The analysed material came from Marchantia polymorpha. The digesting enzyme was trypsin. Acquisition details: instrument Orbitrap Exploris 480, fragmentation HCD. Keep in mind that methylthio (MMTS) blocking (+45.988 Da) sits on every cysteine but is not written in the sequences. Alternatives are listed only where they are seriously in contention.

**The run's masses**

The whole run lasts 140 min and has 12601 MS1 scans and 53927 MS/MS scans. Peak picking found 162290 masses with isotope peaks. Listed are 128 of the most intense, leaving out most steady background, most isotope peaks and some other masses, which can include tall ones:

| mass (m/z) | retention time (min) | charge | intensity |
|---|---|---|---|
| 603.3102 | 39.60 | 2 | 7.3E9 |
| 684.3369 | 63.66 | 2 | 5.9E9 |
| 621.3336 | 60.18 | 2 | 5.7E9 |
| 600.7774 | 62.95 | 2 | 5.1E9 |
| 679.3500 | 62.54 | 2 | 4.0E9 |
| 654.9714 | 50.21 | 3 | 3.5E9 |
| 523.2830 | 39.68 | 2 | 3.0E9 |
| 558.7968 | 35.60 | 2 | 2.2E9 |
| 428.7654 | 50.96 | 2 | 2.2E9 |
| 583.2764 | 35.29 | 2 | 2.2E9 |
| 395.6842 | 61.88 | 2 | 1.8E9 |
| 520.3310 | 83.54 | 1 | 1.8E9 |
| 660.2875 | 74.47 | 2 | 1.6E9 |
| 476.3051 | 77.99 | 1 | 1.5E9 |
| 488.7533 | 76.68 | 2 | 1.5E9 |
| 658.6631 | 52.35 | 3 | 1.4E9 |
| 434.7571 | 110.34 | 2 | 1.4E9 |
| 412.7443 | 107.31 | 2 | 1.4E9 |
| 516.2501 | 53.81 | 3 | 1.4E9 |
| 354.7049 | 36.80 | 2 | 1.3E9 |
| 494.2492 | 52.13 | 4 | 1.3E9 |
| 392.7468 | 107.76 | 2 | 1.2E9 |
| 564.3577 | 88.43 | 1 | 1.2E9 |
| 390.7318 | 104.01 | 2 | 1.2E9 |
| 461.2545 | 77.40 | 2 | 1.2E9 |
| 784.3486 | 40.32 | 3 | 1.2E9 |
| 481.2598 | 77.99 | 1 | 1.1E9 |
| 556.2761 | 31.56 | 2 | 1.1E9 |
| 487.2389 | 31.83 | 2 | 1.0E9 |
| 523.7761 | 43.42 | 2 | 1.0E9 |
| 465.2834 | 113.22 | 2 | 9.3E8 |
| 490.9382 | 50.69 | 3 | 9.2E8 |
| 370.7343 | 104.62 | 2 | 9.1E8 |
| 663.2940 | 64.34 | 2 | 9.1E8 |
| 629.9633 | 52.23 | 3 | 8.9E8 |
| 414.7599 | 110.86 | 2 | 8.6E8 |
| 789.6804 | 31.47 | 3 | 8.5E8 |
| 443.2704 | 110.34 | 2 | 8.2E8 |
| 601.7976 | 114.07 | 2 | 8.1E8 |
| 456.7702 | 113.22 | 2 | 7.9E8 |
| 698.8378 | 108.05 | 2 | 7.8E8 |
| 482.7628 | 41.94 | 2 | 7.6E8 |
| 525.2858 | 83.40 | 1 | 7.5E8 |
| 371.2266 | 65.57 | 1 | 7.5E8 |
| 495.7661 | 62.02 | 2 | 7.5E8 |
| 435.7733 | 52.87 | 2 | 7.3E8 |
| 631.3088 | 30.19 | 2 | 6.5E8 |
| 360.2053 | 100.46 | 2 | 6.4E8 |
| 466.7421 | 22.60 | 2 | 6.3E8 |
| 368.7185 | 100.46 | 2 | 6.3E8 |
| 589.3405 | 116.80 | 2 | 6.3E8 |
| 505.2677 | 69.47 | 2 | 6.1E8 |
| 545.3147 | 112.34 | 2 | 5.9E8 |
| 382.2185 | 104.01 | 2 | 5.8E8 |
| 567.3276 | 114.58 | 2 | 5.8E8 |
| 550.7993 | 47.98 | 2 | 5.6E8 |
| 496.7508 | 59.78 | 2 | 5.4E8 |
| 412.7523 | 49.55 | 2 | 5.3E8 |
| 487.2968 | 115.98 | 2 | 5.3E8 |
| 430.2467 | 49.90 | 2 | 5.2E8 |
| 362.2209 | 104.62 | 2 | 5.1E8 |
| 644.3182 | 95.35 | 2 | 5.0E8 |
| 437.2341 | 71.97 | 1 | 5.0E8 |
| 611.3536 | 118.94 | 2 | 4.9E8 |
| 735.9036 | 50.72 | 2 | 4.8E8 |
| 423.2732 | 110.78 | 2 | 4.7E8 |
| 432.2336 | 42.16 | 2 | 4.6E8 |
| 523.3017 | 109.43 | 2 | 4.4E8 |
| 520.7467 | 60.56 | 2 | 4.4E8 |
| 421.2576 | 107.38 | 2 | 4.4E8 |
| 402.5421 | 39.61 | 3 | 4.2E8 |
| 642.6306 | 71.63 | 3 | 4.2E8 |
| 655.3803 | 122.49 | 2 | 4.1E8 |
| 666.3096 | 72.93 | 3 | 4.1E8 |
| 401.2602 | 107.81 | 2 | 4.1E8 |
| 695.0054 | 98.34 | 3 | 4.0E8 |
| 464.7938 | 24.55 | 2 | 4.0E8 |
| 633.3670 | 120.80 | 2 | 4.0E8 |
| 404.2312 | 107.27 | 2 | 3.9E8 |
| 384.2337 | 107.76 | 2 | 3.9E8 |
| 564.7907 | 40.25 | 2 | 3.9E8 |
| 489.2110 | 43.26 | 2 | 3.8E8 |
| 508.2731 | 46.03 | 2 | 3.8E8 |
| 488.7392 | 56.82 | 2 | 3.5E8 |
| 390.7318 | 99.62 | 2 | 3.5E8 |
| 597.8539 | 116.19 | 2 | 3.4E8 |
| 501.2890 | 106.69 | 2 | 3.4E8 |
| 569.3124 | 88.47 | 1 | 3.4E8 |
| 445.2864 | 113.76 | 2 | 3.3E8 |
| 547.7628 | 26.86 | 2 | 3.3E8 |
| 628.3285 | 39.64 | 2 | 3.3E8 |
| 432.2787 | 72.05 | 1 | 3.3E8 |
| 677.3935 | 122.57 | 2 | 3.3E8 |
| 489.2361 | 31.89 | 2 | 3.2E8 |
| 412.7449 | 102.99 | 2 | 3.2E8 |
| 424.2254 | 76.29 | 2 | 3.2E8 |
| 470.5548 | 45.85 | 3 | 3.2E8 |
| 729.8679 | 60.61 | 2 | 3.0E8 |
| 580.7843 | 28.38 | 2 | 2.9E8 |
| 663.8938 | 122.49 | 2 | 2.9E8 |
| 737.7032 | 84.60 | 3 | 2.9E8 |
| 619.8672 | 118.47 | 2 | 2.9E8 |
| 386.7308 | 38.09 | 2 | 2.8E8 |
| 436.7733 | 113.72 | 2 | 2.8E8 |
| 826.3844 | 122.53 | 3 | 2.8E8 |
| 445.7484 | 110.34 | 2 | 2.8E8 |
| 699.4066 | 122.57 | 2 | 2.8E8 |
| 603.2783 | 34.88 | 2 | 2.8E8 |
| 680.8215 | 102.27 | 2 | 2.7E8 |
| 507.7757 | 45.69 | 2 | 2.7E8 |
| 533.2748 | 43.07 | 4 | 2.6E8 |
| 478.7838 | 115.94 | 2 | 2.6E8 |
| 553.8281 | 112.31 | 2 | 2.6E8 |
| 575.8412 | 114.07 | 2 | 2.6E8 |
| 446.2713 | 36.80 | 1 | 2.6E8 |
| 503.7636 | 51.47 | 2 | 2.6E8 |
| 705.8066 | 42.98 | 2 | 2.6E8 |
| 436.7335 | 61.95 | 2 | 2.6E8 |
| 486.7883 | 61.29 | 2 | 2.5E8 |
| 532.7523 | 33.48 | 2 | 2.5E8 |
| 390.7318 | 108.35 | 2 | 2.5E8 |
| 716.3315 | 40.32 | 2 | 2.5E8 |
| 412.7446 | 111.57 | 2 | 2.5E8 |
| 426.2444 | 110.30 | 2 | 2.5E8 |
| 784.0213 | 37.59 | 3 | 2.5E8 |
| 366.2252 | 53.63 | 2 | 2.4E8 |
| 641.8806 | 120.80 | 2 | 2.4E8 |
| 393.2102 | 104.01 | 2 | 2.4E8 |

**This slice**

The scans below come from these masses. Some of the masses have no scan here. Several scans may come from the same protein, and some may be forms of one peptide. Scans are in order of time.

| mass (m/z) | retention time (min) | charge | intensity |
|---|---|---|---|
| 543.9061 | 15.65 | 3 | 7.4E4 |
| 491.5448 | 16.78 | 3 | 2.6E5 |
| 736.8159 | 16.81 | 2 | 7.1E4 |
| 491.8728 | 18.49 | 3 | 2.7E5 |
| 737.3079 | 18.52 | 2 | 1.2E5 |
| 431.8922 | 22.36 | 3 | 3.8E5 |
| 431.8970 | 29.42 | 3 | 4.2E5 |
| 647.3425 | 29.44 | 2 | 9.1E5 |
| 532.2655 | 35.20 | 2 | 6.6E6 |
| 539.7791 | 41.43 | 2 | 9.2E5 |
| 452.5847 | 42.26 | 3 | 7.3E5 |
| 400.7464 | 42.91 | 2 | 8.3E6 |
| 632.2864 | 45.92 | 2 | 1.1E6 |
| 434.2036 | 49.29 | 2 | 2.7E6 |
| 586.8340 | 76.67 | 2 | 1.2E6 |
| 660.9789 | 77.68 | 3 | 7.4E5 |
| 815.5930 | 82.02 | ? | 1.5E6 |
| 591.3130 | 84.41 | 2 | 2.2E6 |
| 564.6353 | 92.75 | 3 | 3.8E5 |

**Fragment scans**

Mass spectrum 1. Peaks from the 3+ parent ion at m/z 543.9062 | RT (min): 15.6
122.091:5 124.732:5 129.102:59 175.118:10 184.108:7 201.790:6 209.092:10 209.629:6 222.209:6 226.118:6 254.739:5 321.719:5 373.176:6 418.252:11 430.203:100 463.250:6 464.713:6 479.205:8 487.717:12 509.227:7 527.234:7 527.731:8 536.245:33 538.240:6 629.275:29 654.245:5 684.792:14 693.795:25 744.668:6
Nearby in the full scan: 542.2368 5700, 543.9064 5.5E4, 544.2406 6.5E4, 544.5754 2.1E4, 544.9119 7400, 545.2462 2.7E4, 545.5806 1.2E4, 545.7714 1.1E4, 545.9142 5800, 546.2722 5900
Sequences that fit:
1. DKEGEPN(+0.98)GGPDDSRR | 0.98
From: Uncharacterized protein (Mp_6g00580, A0AAF6BM42)
Fragment ions:
175.118 y1
209.629 y3 2+
226.118 b2-H2O
418.252 y3
430.203 y8 2+
479.205 y9-NH3 2+
487.717 y9 2+
527.234 y10-H2O 2+
527.731 y10-NH3 2+
536.245 y10 2+
629.275 y12 2+
684.792 y13-H2O 2+
693.795 y13 2+

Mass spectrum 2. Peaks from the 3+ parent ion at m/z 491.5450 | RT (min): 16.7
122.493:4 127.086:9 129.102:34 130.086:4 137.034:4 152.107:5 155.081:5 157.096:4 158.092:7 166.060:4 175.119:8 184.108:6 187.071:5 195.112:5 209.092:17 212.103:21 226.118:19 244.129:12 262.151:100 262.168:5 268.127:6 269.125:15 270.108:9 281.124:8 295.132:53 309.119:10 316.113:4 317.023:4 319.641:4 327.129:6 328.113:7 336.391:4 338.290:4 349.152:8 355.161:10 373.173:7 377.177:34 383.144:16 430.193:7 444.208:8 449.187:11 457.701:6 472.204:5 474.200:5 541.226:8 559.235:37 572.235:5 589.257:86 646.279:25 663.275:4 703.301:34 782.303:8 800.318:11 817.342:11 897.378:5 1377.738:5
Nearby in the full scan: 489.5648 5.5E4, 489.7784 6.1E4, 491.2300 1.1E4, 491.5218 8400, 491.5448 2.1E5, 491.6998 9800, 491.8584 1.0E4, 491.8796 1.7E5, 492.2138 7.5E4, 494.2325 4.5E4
Sequences that fit:
1. DKEGEPNGGPDDSR | 0.99
From: Uncharacterized protein (Mp_6g00580, A0AAF6BM42)
Fragment ions:
127.086 internal GP-CO
155.081 internal GP
158.092 y1-NH3
175.119 y1
184.108 internal PN-CO
187.071 internal EG
212.103 internal PN
226.118 b2-H2O
244.129 b2
262.151 y2
269.125 internal PNG
270.108 internal GPD
295.132 y5 2+
316.113 internal EGE
319.641 b6-H2O 2+
327.129 internal GGPD
328.113 internal PDD
355.161 b3-H2O
373.173 b3
377.177 y3
430.193 b4
444.208 internal KEGE
449.187 y9-NH3 2+
457.701 y9 2+
541.226 b5-H2O
559.235 b5
572.235 y5-NH3
589.257 y5
646.279 y6
703.301 y7
800.318 y8-NH3
817.342 y8

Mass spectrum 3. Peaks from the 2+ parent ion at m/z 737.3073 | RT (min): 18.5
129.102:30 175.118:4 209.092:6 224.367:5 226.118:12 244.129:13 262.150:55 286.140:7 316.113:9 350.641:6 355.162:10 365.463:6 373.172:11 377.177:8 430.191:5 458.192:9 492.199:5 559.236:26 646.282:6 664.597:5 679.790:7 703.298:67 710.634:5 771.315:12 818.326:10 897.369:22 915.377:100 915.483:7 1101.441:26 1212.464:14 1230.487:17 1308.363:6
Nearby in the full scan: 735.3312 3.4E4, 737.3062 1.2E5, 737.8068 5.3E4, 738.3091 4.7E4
Relative to scan 2, the neutral mass is about 0.99 Da heavier. The peaks in common include that scan's b3, b4, b5, y1, y2, y3, y6 and y7. Shifted by that mass, divided by the ion's charge: that scan's y8 to 818.326, y9 2+ to 458.192.
Sequences that fit:
1. DKEGEPN(+0.98)GGPDDSR | 0.99
From: Uncharacterized protein (Mp_6g00580, A0AAF6BM42)
Fragment ions:
175.118 y1
226.118 b2-H2O
244.129 b2
262.150 y2
316.113 internal EGE
355.162 b3-H2O
373.172 b3
377.177 y3
430.191 b4
458.192 y9 2+
492.199 y4
559.236 b5
646.282 y6
679.790 y13 2+
703.298 y7
771.315 b7
818.326 y8
897.369 y9-H2O
915.377 y9
1101.441 y11
1212.464 b12
1230.487 y12

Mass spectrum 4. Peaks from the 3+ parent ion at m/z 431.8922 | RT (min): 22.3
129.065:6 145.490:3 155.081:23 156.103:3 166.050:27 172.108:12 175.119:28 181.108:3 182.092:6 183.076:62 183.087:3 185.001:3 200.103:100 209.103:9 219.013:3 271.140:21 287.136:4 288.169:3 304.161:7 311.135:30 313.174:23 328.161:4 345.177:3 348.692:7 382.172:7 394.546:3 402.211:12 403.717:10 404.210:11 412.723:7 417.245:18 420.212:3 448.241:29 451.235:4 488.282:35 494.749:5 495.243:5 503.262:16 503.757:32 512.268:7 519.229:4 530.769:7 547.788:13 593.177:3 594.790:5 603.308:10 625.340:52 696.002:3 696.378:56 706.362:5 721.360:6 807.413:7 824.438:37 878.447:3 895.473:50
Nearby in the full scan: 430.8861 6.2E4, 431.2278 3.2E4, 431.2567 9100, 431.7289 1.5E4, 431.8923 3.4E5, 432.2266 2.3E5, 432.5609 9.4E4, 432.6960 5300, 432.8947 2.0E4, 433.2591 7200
Sequences that fit:
1. AQAQAQAHALER | 0.99
From: Uncharacterized protein (Mp_6g00580, A0AAF6BM42)
Fragment ions:
172.108 a2
175.119 y1
181.108 internal AH-CO
182.092 b2-H2O
183.076 b2-NH3
200.103 b2
209.103 internal AH
271.140 b3
287.136 y2-NH3
304.161 y2
313.174 y5 2+
328.161 internal QAQ
348.692 y6 2+
382.172 b4-NH3
403.717 y7-H2O 2+
404.210 y7-NH3 2+
412.723 y7 2+
417.245 y3
448.241 y8 2+
488.282 y4
503.262 y9-H2O 2+
503.757 y9-NH3 2+
512.268 y9 2+
547.788 y10 2+
603.308 y11-NH3 2+
625.340 y5
696.378 y6
807.413 y7-NH3
824.438 y7
878.447 y8-NH3
895.473 y8

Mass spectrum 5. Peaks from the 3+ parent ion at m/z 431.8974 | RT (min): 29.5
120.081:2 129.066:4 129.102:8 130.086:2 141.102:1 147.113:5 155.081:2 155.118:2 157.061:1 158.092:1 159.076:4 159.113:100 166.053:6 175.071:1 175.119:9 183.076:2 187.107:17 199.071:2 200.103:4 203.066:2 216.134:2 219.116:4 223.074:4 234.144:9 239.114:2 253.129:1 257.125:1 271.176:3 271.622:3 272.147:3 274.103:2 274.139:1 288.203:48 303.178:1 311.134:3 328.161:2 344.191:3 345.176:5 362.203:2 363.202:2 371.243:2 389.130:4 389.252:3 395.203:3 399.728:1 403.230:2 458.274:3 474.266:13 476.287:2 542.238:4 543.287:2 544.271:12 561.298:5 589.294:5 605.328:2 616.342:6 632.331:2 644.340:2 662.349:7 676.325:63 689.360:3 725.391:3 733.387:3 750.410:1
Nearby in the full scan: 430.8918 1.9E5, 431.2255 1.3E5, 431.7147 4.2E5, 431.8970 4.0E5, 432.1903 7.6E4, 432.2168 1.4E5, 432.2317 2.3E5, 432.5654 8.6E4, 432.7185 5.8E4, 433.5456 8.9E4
Sequences that fit:
1. KLFSEGAQAQSK | 0.99
From: Uncharacterized protein (Mp_6g00580, A0AAF6BM42)
Fragment ions:
120.081 F immonium
129.102 y1-H2O
130.086 y1-NH3
147.113 y1
216.134 y2-H2O
234.144 y2
272.147 y5-H2O 2+
344.191 y3-H2O
362.203 y3
371.243 b3-H2O
389.252 b3
458.274 b4-H2O
476.287 b4
543.287 y5-H2O
544.271 y5-NH3
561.298 y5
605.328 b5
632.331 y6
644.340 b6-H2O
662.349 b6
689.360 y7
733.387 b7
Another precursor seems to contribute: SVSDADIR, 2+, precursor 431.72. Ions: y1 175.119, b2 187.107, b3 274.139, y2 288.203, y3 403.230, y4 474.266, y5 589.294, y6 676.325

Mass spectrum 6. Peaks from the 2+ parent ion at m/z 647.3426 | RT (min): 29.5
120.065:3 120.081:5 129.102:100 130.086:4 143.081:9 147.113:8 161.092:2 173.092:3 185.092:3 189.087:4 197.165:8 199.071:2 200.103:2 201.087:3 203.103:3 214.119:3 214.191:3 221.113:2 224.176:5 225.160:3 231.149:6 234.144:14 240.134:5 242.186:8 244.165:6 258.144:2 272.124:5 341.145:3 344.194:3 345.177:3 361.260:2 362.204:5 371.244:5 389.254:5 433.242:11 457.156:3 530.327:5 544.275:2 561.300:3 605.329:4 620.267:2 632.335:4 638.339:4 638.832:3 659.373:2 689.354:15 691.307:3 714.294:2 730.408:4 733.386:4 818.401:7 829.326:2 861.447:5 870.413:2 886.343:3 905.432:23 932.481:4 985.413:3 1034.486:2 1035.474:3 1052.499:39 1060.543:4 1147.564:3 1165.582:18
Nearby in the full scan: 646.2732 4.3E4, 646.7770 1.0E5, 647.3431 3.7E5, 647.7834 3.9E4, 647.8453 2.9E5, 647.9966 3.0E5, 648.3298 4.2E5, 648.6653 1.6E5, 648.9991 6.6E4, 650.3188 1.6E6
The same neutral mass as scan 5, in a different charge state and at about the same time. Shared peaks include that scan's b5, b7, y1, y2, y3, y5, y6 and y7.
Sequences that fit:
1. KLFSEGAQAQSK | 0.99
From: Uncharacterized protein (Mp_6g00580, A0AAF6BM42)
Fragment ions:
120.081 F immonium
129.102 y1-H2O
130.086 y1-NH3
147.113 y1
200.103 internal AQ
214.191 a2
224.176 b2-H2O
225.160 b2-NH3
234.144 y2
242.186 b2
344.194 y3-H2O
361.260 a3
362.204 y3
371.244 b3-H2O
389.254 b3
433.242 y4
544.275 y5-NH3
561.300 y5
605.329 b5
632.335 y6
638.339 precursor-H2O 2+
638.832 precursor-NH3 2+
689.354 y7
733.386 b7
818.401 y8
861.447 b8
905.432 y9
932.481 b9
1034.486 y10-H2O
1035.474 y10-NH3
1052.499 y10
1060.543 b10
1147.564 b11
1165.582 y11

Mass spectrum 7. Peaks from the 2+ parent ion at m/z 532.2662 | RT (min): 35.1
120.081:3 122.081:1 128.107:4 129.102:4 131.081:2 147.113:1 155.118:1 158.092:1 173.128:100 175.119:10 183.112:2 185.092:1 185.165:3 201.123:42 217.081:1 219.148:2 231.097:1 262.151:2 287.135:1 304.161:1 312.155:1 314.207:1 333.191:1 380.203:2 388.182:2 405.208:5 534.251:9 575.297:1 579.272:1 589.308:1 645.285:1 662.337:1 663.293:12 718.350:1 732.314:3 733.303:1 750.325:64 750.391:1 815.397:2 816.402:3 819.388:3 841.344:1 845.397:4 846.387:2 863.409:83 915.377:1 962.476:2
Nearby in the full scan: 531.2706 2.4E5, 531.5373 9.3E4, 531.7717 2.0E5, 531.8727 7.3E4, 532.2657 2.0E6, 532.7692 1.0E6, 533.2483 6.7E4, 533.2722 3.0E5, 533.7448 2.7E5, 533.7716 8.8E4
Sequences that fit:
1. TVISEETER | 0.99
From: Uncharacterized protein (Mp_6g00580, A0AAF6BM42)
Fragment ions:
158.092 y1-NH3
173.128 a2
175.119 y1
183.112 b2-H2O
201.123 b2
217.081 internal SE
231.097 internal ET
287.135 y2-NH3
304.161 y2
314.207 b3
388.182 y3-NH3
405.208 y3
534.251 y4
645.285 y5-H2O
663.293 y5
732.314 y6-H2O
733.303 y6-NH3
750.325 y6
845.397 y7-H2O
846.387 y7-NH3
863.409 y7
962.476 y8

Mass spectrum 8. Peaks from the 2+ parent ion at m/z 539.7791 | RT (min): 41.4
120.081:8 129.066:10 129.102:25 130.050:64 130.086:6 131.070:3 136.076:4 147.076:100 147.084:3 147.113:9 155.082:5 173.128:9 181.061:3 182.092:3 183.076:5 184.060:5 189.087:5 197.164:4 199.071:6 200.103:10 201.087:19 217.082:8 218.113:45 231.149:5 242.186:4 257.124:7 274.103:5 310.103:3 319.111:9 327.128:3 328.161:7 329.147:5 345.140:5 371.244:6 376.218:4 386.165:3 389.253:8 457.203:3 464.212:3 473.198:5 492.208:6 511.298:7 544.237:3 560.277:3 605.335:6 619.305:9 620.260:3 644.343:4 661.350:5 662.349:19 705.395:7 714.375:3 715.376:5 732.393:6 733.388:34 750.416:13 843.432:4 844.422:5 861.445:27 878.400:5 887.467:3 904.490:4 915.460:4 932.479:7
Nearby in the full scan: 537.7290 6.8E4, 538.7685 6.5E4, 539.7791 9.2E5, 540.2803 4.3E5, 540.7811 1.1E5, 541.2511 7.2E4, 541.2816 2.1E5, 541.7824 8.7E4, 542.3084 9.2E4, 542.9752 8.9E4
Relative to scan 5, this peptide measures about 215.13 Da lighter. Shared peaks include that scan's b3, b6 and b7. Moved by the same mass: scan 5's y3 to 147.076 (y1 here).
Sequences that fit:
1. KLFSEGAQAQ | 0.99
From: Uncharacterized protein (Mp_6g00580, A0AAF6BM42)
Fragment ions:
120.081 F immonium
129.066 y1-H2O
130.050 y1-NH3
147.076 y1
189.087 internal SE-CO
199.071 internal SE-H2O
200.103 y2-H2O
201.087 y2-NH3
217.082 internal SE
218.113 y2
242.186 b2
257.124 internal GAQ
274.103 internal SEG
328.161 y3-H2O
329.147 y3-NH3
345.140 internal SEGA
371.244 b3-H2O
386.165 internal EGAQ
389.253 b3
457.203 y5-NH3
644.343 b6-H2O
662.349 b6
705.395 a7
715.376 b7-H2O
733.388 b7
843.432 b8-H2O
844.422 b8-NH3
861.445 b8
904.490 a9
915.460 b9-NH3
932.479 b9

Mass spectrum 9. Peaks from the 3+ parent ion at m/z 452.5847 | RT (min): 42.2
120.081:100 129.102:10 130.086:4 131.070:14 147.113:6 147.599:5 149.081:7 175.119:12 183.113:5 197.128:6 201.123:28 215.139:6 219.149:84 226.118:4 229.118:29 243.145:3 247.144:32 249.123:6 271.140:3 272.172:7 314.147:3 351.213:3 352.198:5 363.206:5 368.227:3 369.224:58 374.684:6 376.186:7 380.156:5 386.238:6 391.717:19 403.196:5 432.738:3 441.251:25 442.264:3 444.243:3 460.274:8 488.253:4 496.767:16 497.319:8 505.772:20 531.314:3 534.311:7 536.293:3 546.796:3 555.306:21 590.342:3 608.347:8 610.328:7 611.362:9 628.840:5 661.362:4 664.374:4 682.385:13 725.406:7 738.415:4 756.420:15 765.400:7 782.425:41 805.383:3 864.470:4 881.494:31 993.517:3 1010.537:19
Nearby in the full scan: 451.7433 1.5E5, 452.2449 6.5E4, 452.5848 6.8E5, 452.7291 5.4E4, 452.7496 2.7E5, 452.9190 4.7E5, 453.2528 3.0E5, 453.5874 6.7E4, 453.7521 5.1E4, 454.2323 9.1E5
Sequences that fit:
1. VFVEVGNNKPPR | 0.99
From: Uncharacterized protein (Mp_6g00580, A0AAF6BM42)
Fragment ions:
120.081 F immonium
175.119 y1
201.123 internal VE-CO
219.149 a2
229.118 internal VE
243.145 internal NK
247.144 b2
271.140 internal VGN
272.172 y2
351.213 y3-H2O
352.198 y3-NH3
363.206 y6 2+
369.224 y3
376.186 internal FVE
391.717 y7 2+
432.738 y8-NH3 2+
441.251 y8 2+
496.767 y9-H2O 2+
497.319 y4
505.772 y9 2+
546.796 y10-NH3 2+
555.306 y10 2+
611.362 y5
628.840 y11 2+
725.406 y6
765.400 y7-NH3
782.425 y7
864.470 y8-NH3
881.494 y8
993.517 y9-NH3
1010.537 y9

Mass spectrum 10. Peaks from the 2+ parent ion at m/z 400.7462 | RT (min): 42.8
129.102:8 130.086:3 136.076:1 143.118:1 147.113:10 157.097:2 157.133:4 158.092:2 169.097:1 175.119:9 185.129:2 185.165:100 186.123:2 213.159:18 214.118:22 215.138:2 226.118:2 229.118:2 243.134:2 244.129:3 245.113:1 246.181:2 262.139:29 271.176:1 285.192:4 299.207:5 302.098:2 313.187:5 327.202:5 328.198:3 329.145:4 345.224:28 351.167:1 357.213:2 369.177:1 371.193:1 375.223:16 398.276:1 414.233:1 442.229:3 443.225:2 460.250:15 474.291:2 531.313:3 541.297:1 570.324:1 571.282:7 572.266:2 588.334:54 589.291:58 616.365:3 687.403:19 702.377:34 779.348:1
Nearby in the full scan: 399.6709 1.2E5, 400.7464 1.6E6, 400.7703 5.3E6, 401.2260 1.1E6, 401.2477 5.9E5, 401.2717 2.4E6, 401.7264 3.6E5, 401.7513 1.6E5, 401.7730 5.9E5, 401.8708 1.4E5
Sequences that fit:
1. LVGGVIDK | 0.99
From: Uncharacterized protein (Mp_6g00580, A0AAF6BM42)
Fragment ions:
129.102 y1-H2O
130.086 y1-NH3
147.113 y1
157.097 internal VG
185.165 a2
213.159 b2
214.118 internal VGG
229.118 internal ID
244.129 y2-H2O
245.113 y2-NH3
262.139 y2
299.207 a4
313.187 internal VGGV
327.202 b4
357.213 y3-H2O
375.223 y3
474.291 y4
531.313 y5
570.324 y6-H2O
588.334 y6
687.403 y7

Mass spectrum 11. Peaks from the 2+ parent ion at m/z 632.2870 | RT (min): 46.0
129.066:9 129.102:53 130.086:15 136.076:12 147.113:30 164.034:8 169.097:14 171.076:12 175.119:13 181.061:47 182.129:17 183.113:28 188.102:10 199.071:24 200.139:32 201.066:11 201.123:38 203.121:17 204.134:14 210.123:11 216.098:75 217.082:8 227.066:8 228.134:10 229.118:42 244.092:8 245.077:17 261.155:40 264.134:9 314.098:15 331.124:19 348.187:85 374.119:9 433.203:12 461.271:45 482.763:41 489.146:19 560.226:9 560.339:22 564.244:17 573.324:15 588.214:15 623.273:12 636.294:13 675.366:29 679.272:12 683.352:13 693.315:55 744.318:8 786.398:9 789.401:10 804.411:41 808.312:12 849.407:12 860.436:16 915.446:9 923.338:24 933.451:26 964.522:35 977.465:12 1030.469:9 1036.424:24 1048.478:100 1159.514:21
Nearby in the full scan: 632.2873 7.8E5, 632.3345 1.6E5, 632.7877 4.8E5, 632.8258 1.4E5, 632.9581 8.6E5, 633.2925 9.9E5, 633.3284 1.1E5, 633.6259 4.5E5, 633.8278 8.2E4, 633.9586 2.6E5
Sequences that fit:
1. SQDEEDVLSGGK | 0.99
From: Uncharacterized protein (Mp_6g00580, A0AAF6BM42)
Fragment ions:
129.102 y1-H2O
130.086 y1-NH3
147.113 y1
183.113 internal LS-H2O
188.102 a2
199.071 b2-NH3
201.123 internal LS
204.134 y2
216.098 b2
217.082 internal DE-CO
227.066 internal DE-H2O
244.092 internal QD
245.077 internal DE
261.155 y3
314.098 b3-NH3
331.124 b3
348.187 y4
374.119 internal DEE
461.271 y5
489.146 internal DEED
560.339 y6
675.366 y7
786.398 y8-H2O
804.411 y8
915.446 y9-H2O
933.451 y9
1030.469 y10-H2O
1048.478 y10
1159.514 y11-NH3

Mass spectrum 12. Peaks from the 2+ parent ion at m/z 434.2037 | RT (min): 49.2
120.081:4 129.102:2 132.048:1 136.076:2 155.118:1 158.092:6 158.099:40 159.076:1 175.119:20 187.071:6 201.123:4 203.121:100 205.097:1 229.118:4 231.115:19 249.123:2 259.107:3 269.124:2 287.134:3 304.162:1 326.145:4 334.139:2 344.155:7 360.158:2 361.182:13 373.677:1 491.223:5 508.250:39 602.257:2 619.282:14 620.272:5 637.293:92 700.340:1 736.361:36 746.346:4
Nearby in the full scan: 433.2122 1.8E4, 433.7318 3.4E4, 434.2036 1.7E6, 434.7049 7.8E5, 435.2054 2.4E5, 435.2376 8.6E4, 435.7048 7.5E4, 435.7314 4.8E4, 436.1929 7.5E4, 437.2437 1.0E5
Sequences that fit:
1. MVEFGER | 0.99
From: Uncharacterized protein (Mp_6g00580, A0AAF6BM42)
Fragment ions:
120.081 F immonium
158.092 y1-NH3
159.076 internal GE-CO
175.119 y1
187.071 internal GE
201.123 internal VE-CO
203.121 a2
205.097 internal FG
229.118 internal VE
231.115 b2
287.134 y2-NH3
304.162 y2
334.139 internal EFG
344.155 y3-NH3
360.158 b3
361.182 y3
491.223 y4-NH3
508.250 y4
619.282 y5-H2O
620.272 y5-NH3
637.293 y5
736.361 y6

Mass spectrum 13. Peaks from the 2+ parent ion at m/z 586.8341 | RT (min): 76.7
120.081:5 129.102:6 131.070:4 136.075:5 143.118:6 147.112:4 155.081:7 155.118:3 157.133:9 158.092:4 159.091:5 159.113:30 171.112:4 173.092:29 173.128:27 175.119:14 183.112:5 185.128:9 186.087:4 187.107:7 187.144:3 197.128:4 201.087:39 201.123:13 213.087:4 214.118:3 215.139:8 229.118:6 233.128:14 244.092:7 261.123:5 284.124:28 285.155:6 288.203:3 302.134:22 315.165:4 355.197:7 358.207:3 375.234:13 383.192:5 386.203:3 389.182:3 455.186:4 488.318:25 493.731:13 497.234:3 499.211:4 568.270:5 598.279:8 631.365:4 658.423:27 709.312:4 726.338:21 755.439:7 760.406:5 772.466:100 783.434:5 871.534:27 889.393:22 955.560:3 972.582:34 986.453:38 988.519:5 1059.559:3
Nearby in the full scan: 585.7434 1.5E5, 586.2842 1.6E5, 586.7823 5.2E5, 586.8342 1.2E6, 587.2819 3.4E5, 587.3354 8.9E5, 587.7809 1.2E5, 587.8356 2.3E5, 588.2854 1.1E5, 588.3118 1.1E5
Sequences that fit:
1. AETVNAVLSLR | 0.99
From: Uncharacterized protein (Mp_6g00580, A0AAF6BM42)
Fragment ions:
143.118 internal AV-CO
158.092 y1-NH3
171.112 internal AV
173.092 a2
173.128 internal TV-CO
175.119 y1
183.112 internal TV-H2O
186.087 internal NA
201.087 b2
201.123 internal TV
214.118 internal VN
284.124 b3-H2O
285.155 internal VNA
288.203 y2
302.134 b3
315.165 internal TVN
358.207 y3-NH3
375.234 y3
383.192 b4-H2O
386.203 internal TVNA
488.318 y4
497.234 b5-H2O
568.270 b6-H2O
658.423 y6
755.439 y7-NH3
772.466 y7
871.534 y8
955.560 y9-NH3
972.582 y9

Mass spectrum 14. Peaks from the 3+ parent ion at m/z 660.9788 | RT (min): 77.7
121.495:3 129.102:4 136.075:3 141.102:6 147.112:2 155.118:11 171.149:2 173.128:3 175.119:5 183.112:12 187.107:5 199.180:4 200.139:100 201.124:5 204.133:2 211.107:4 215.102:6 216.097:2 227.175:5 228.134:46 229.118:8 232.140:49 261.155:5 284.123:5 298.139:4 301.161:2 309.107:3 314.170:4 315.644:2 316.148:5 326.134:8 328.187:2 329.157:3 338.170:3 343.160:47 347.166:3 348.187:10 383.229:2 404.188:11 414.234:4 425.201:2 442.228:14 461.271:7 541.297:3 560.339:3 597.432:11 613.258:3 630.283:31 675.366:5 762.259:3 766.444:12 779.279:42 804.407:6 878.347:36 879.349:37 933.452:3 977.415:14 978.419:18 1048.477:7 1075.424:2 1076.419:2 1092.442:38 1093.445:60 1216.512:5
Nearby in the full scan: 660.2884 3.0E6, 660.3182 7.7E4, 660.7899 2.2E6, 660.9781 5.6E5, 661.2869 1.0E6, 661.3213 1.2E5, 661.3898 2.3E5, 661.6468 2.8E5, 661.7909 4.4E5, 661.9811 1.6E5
Compared with scan 11, the neutral mass is about 717.36 Da heavier. Shared peaks include scan 11's y1, y2, y3, y4, y5, y6, y7 and y8. Moved by the same mass: that scan's b2 to 933.452 (b9 here), b3 to 1048.477 (b10 here).
Sequences that fit:
1. LDSITSTSQDEEDVLSGGK | 0.90
From: Uncharacterized protein (Mp_6g00580, A0AAF6BM42)
Fragment ions:
129.102 y1-H2O
147.112 y1
187.107 y2-NH3
201.124 a2
204.133 y2
211.107 b2-H2O
229.118 b2
261.155 y3
298.139 b3-H2O
316.148 b3
348.187 y4
461.271 y5
560.339 y6
675.366 y7
804.407 y8
933.452 b9
1048.477 b10

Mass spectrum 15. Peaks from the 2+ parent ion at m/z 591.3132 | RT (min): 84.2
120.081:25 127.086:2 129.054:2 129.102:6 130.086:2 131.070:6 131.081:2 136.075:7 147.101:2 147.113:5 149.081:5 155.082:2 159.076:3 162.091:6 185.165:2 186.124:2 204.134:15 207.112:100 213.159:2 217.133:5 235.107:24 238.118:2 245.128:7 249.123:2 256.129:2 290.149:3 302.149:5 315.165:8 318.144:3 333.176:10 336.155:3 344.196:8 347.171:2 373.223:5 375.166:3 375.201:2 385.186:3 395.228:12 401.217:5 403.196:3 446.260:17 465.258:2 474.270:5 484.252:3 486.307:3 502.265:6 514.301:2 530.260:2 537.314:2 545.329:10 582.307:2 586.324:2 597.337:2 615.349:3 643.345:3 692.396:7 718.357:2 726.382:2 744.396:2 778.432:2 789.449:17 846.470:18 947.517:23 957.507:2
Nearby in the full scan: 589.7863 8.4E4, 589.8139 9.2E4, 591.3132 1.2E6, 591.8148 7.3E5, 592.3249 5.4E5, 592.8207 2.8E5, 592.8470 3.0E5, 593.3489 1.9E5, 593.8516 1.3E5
Sequences that fit:
1. SFTGPFVIEGK | 0.99
From: Uncharacterized protein (Mp_6g00580, A0AAF6BM42)
Fragment ions:
120.081 F immonium
127.086 internal GP-CO
129.102 y1-H2O
130.086 y1-NH3
131.081 internal TG-CO
147.113 y1
155.082 internal GP
159.076 internal TG
185.165 internal VI-CO
186.124 y2-H2O
204.134 y2
207.112 a2
213.159 internal VI
217.133 internal PF-CO
235.107 b2
238.118 internal TGP-H2O
245.128 internal PF
249.123 internal FT
256.129 internal TGP
302.149 internal GPF
315.165 y3-H2O
318.144 b3-H2O
333.176 y3
336.155 b3
344.196 internal PFV
375.166 b4-H2O
395.228 y7 2+
401.217 internal GPFV
403.196 internal FTGP
446.260 y4
465.258 y9-H2O 2+
545.329 y5
582.307 precursor-H2O 2+
586.324 internal PFVIE
643.345 internal PFVIEG
692.396 y6
718.357 b7-H2O
789.449 y7
846.470 y8
947.517 y9

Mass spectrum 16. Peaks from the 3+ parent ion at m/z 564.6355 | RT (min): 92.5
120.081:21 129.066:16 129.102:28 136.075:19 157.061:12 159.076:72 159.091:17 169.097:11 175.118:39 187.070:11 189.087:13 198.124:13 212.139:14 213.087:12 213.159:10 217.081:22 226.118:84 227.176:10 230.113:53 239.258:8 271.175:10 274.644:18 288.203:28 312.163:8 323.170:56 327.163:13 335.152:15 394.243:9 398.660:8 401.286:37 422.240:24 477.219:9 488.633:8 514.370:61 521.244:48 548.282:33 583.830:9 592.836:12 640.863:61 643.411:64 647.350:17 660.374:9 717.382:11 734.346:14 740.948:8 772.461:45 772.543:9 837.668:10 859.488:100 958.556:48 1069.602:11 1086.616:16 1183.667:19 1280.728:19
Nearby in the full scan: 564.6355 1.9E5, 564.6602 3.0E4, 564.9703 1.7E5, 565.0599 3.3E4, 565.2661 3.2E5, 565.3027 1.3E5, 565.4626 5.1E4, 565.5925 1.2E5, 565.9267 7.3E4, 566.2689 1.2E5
Sequences that fit:
1. DAPQPPQVSEELLIR | 0.99
From: Uncharacterized protein (Mp_6g00580, A0AAF6BM42)
Fragment ions:
159.076 a2
169.097 internal AP
175.118 y1
187.070 b2
189.087 internal SE-CO
198.124 internal PQ-CO
217.081 internal SE
226.118 internal PQ
227.176 internal LL
271.175 y2-NH3
288.203 y2
323.170 internal PQP
401.286 y3
422.240 internal PPQV
514.370 y4
548.282 internal PQPPQ
640.863 y11 2+
643.411 y5
647.350 internal PQPPQV
734.346 b7
772.461 y6
859.488 y7
958.556 y8
1086.616 y9
1183.667 y10
1280.728 y11

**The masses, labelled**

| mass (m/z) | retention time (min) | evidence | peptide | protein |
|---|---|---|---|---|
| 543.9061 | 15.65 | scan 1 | DKEGEPN(+0.98)GGPDDSRR | Uncharacterized protein (A0AAF6BM42) |
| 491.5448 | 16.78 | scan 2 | DKEGEPNGGPDDSR | Uncharacterized protein (A0AAF6BM42) |
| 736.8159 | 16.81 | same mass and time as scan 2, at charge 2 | DKEGEPNGGPDDSR | Uncharacterized protein (A0AAF6BM42) |
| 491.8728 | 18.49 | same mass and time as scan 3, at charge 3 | DKEGEPN(+0.98)GGPDDSR | Uncharacterized protein (A0AAF6BM42) |
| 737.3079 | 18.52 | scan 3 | DKEGEPN(+0.98)GGPDDSR | Uncharacterized protein (A0AAF6BM42) |
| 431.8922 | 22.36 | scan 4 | AQAQAQAHALER | Uncharacterized protein (A0AAF6BM42) |
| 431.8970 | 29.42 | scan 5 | KLFSEGAQAQSK | Uncharacterized protein (A0AAF6BM42) |
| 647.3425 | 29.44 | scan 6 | KLFSEGAQAQSK | Uncharacterized protein (A0AAF6BM42) |
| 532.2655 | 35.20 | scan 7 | TVISEETER | Uncharacterized protein (A0AAF6BM42) |
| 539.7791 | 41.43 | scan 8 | KLFSEGAQAQ | Uncharacterized protein (A0AAF6BM42) |
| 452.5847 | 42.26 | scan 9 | VFVEVGNNKPPR | Uncharacterized protein (A0AAF6BM42) |
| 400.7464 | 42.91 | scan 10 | LVGGVIDK | Uncharacterized protein (A0AAF6BM42) |
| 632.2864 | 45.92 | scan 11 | SQDEEDVLSGGK | Uncharacterized protein (A0AAF6BM42) |
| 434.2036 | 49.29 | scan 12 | MVEFGER | Uncharacterized protein (A0AAF6BM42) |
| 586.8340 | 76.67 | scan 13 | AETVNAVLSLR | Uncharacterized protein (A0AAF6BM42) |
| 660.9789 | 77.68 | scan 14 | LDSITSTSQDEEDVLSGGK | Uncharacterized protein (A0AAF6BM42) |
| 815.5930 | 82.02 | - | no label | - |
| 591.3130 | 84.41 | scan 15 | SFTGPFVIEGK | Uncharacterized protein (A0AAF6BM42) |
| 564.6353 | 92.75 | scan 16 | DAPQPPQVSEELLIR | Uncharacterized protein (A0AAF6BM42) |

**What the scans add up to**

- Scans 1, 2, 3, 4, 5, 6, 7, 8, 9, 10, 11, 12, 13, 14, 15 and 16: 14 peptides of Uncharacterized protein (Mp_6g00580, A0AAF6BM42). These scans cover residues 155-166, 171-193, 296-321, 376-386, 395-406, 414-432, 613-619, 678-686 and 816-827 of its 1455 residues.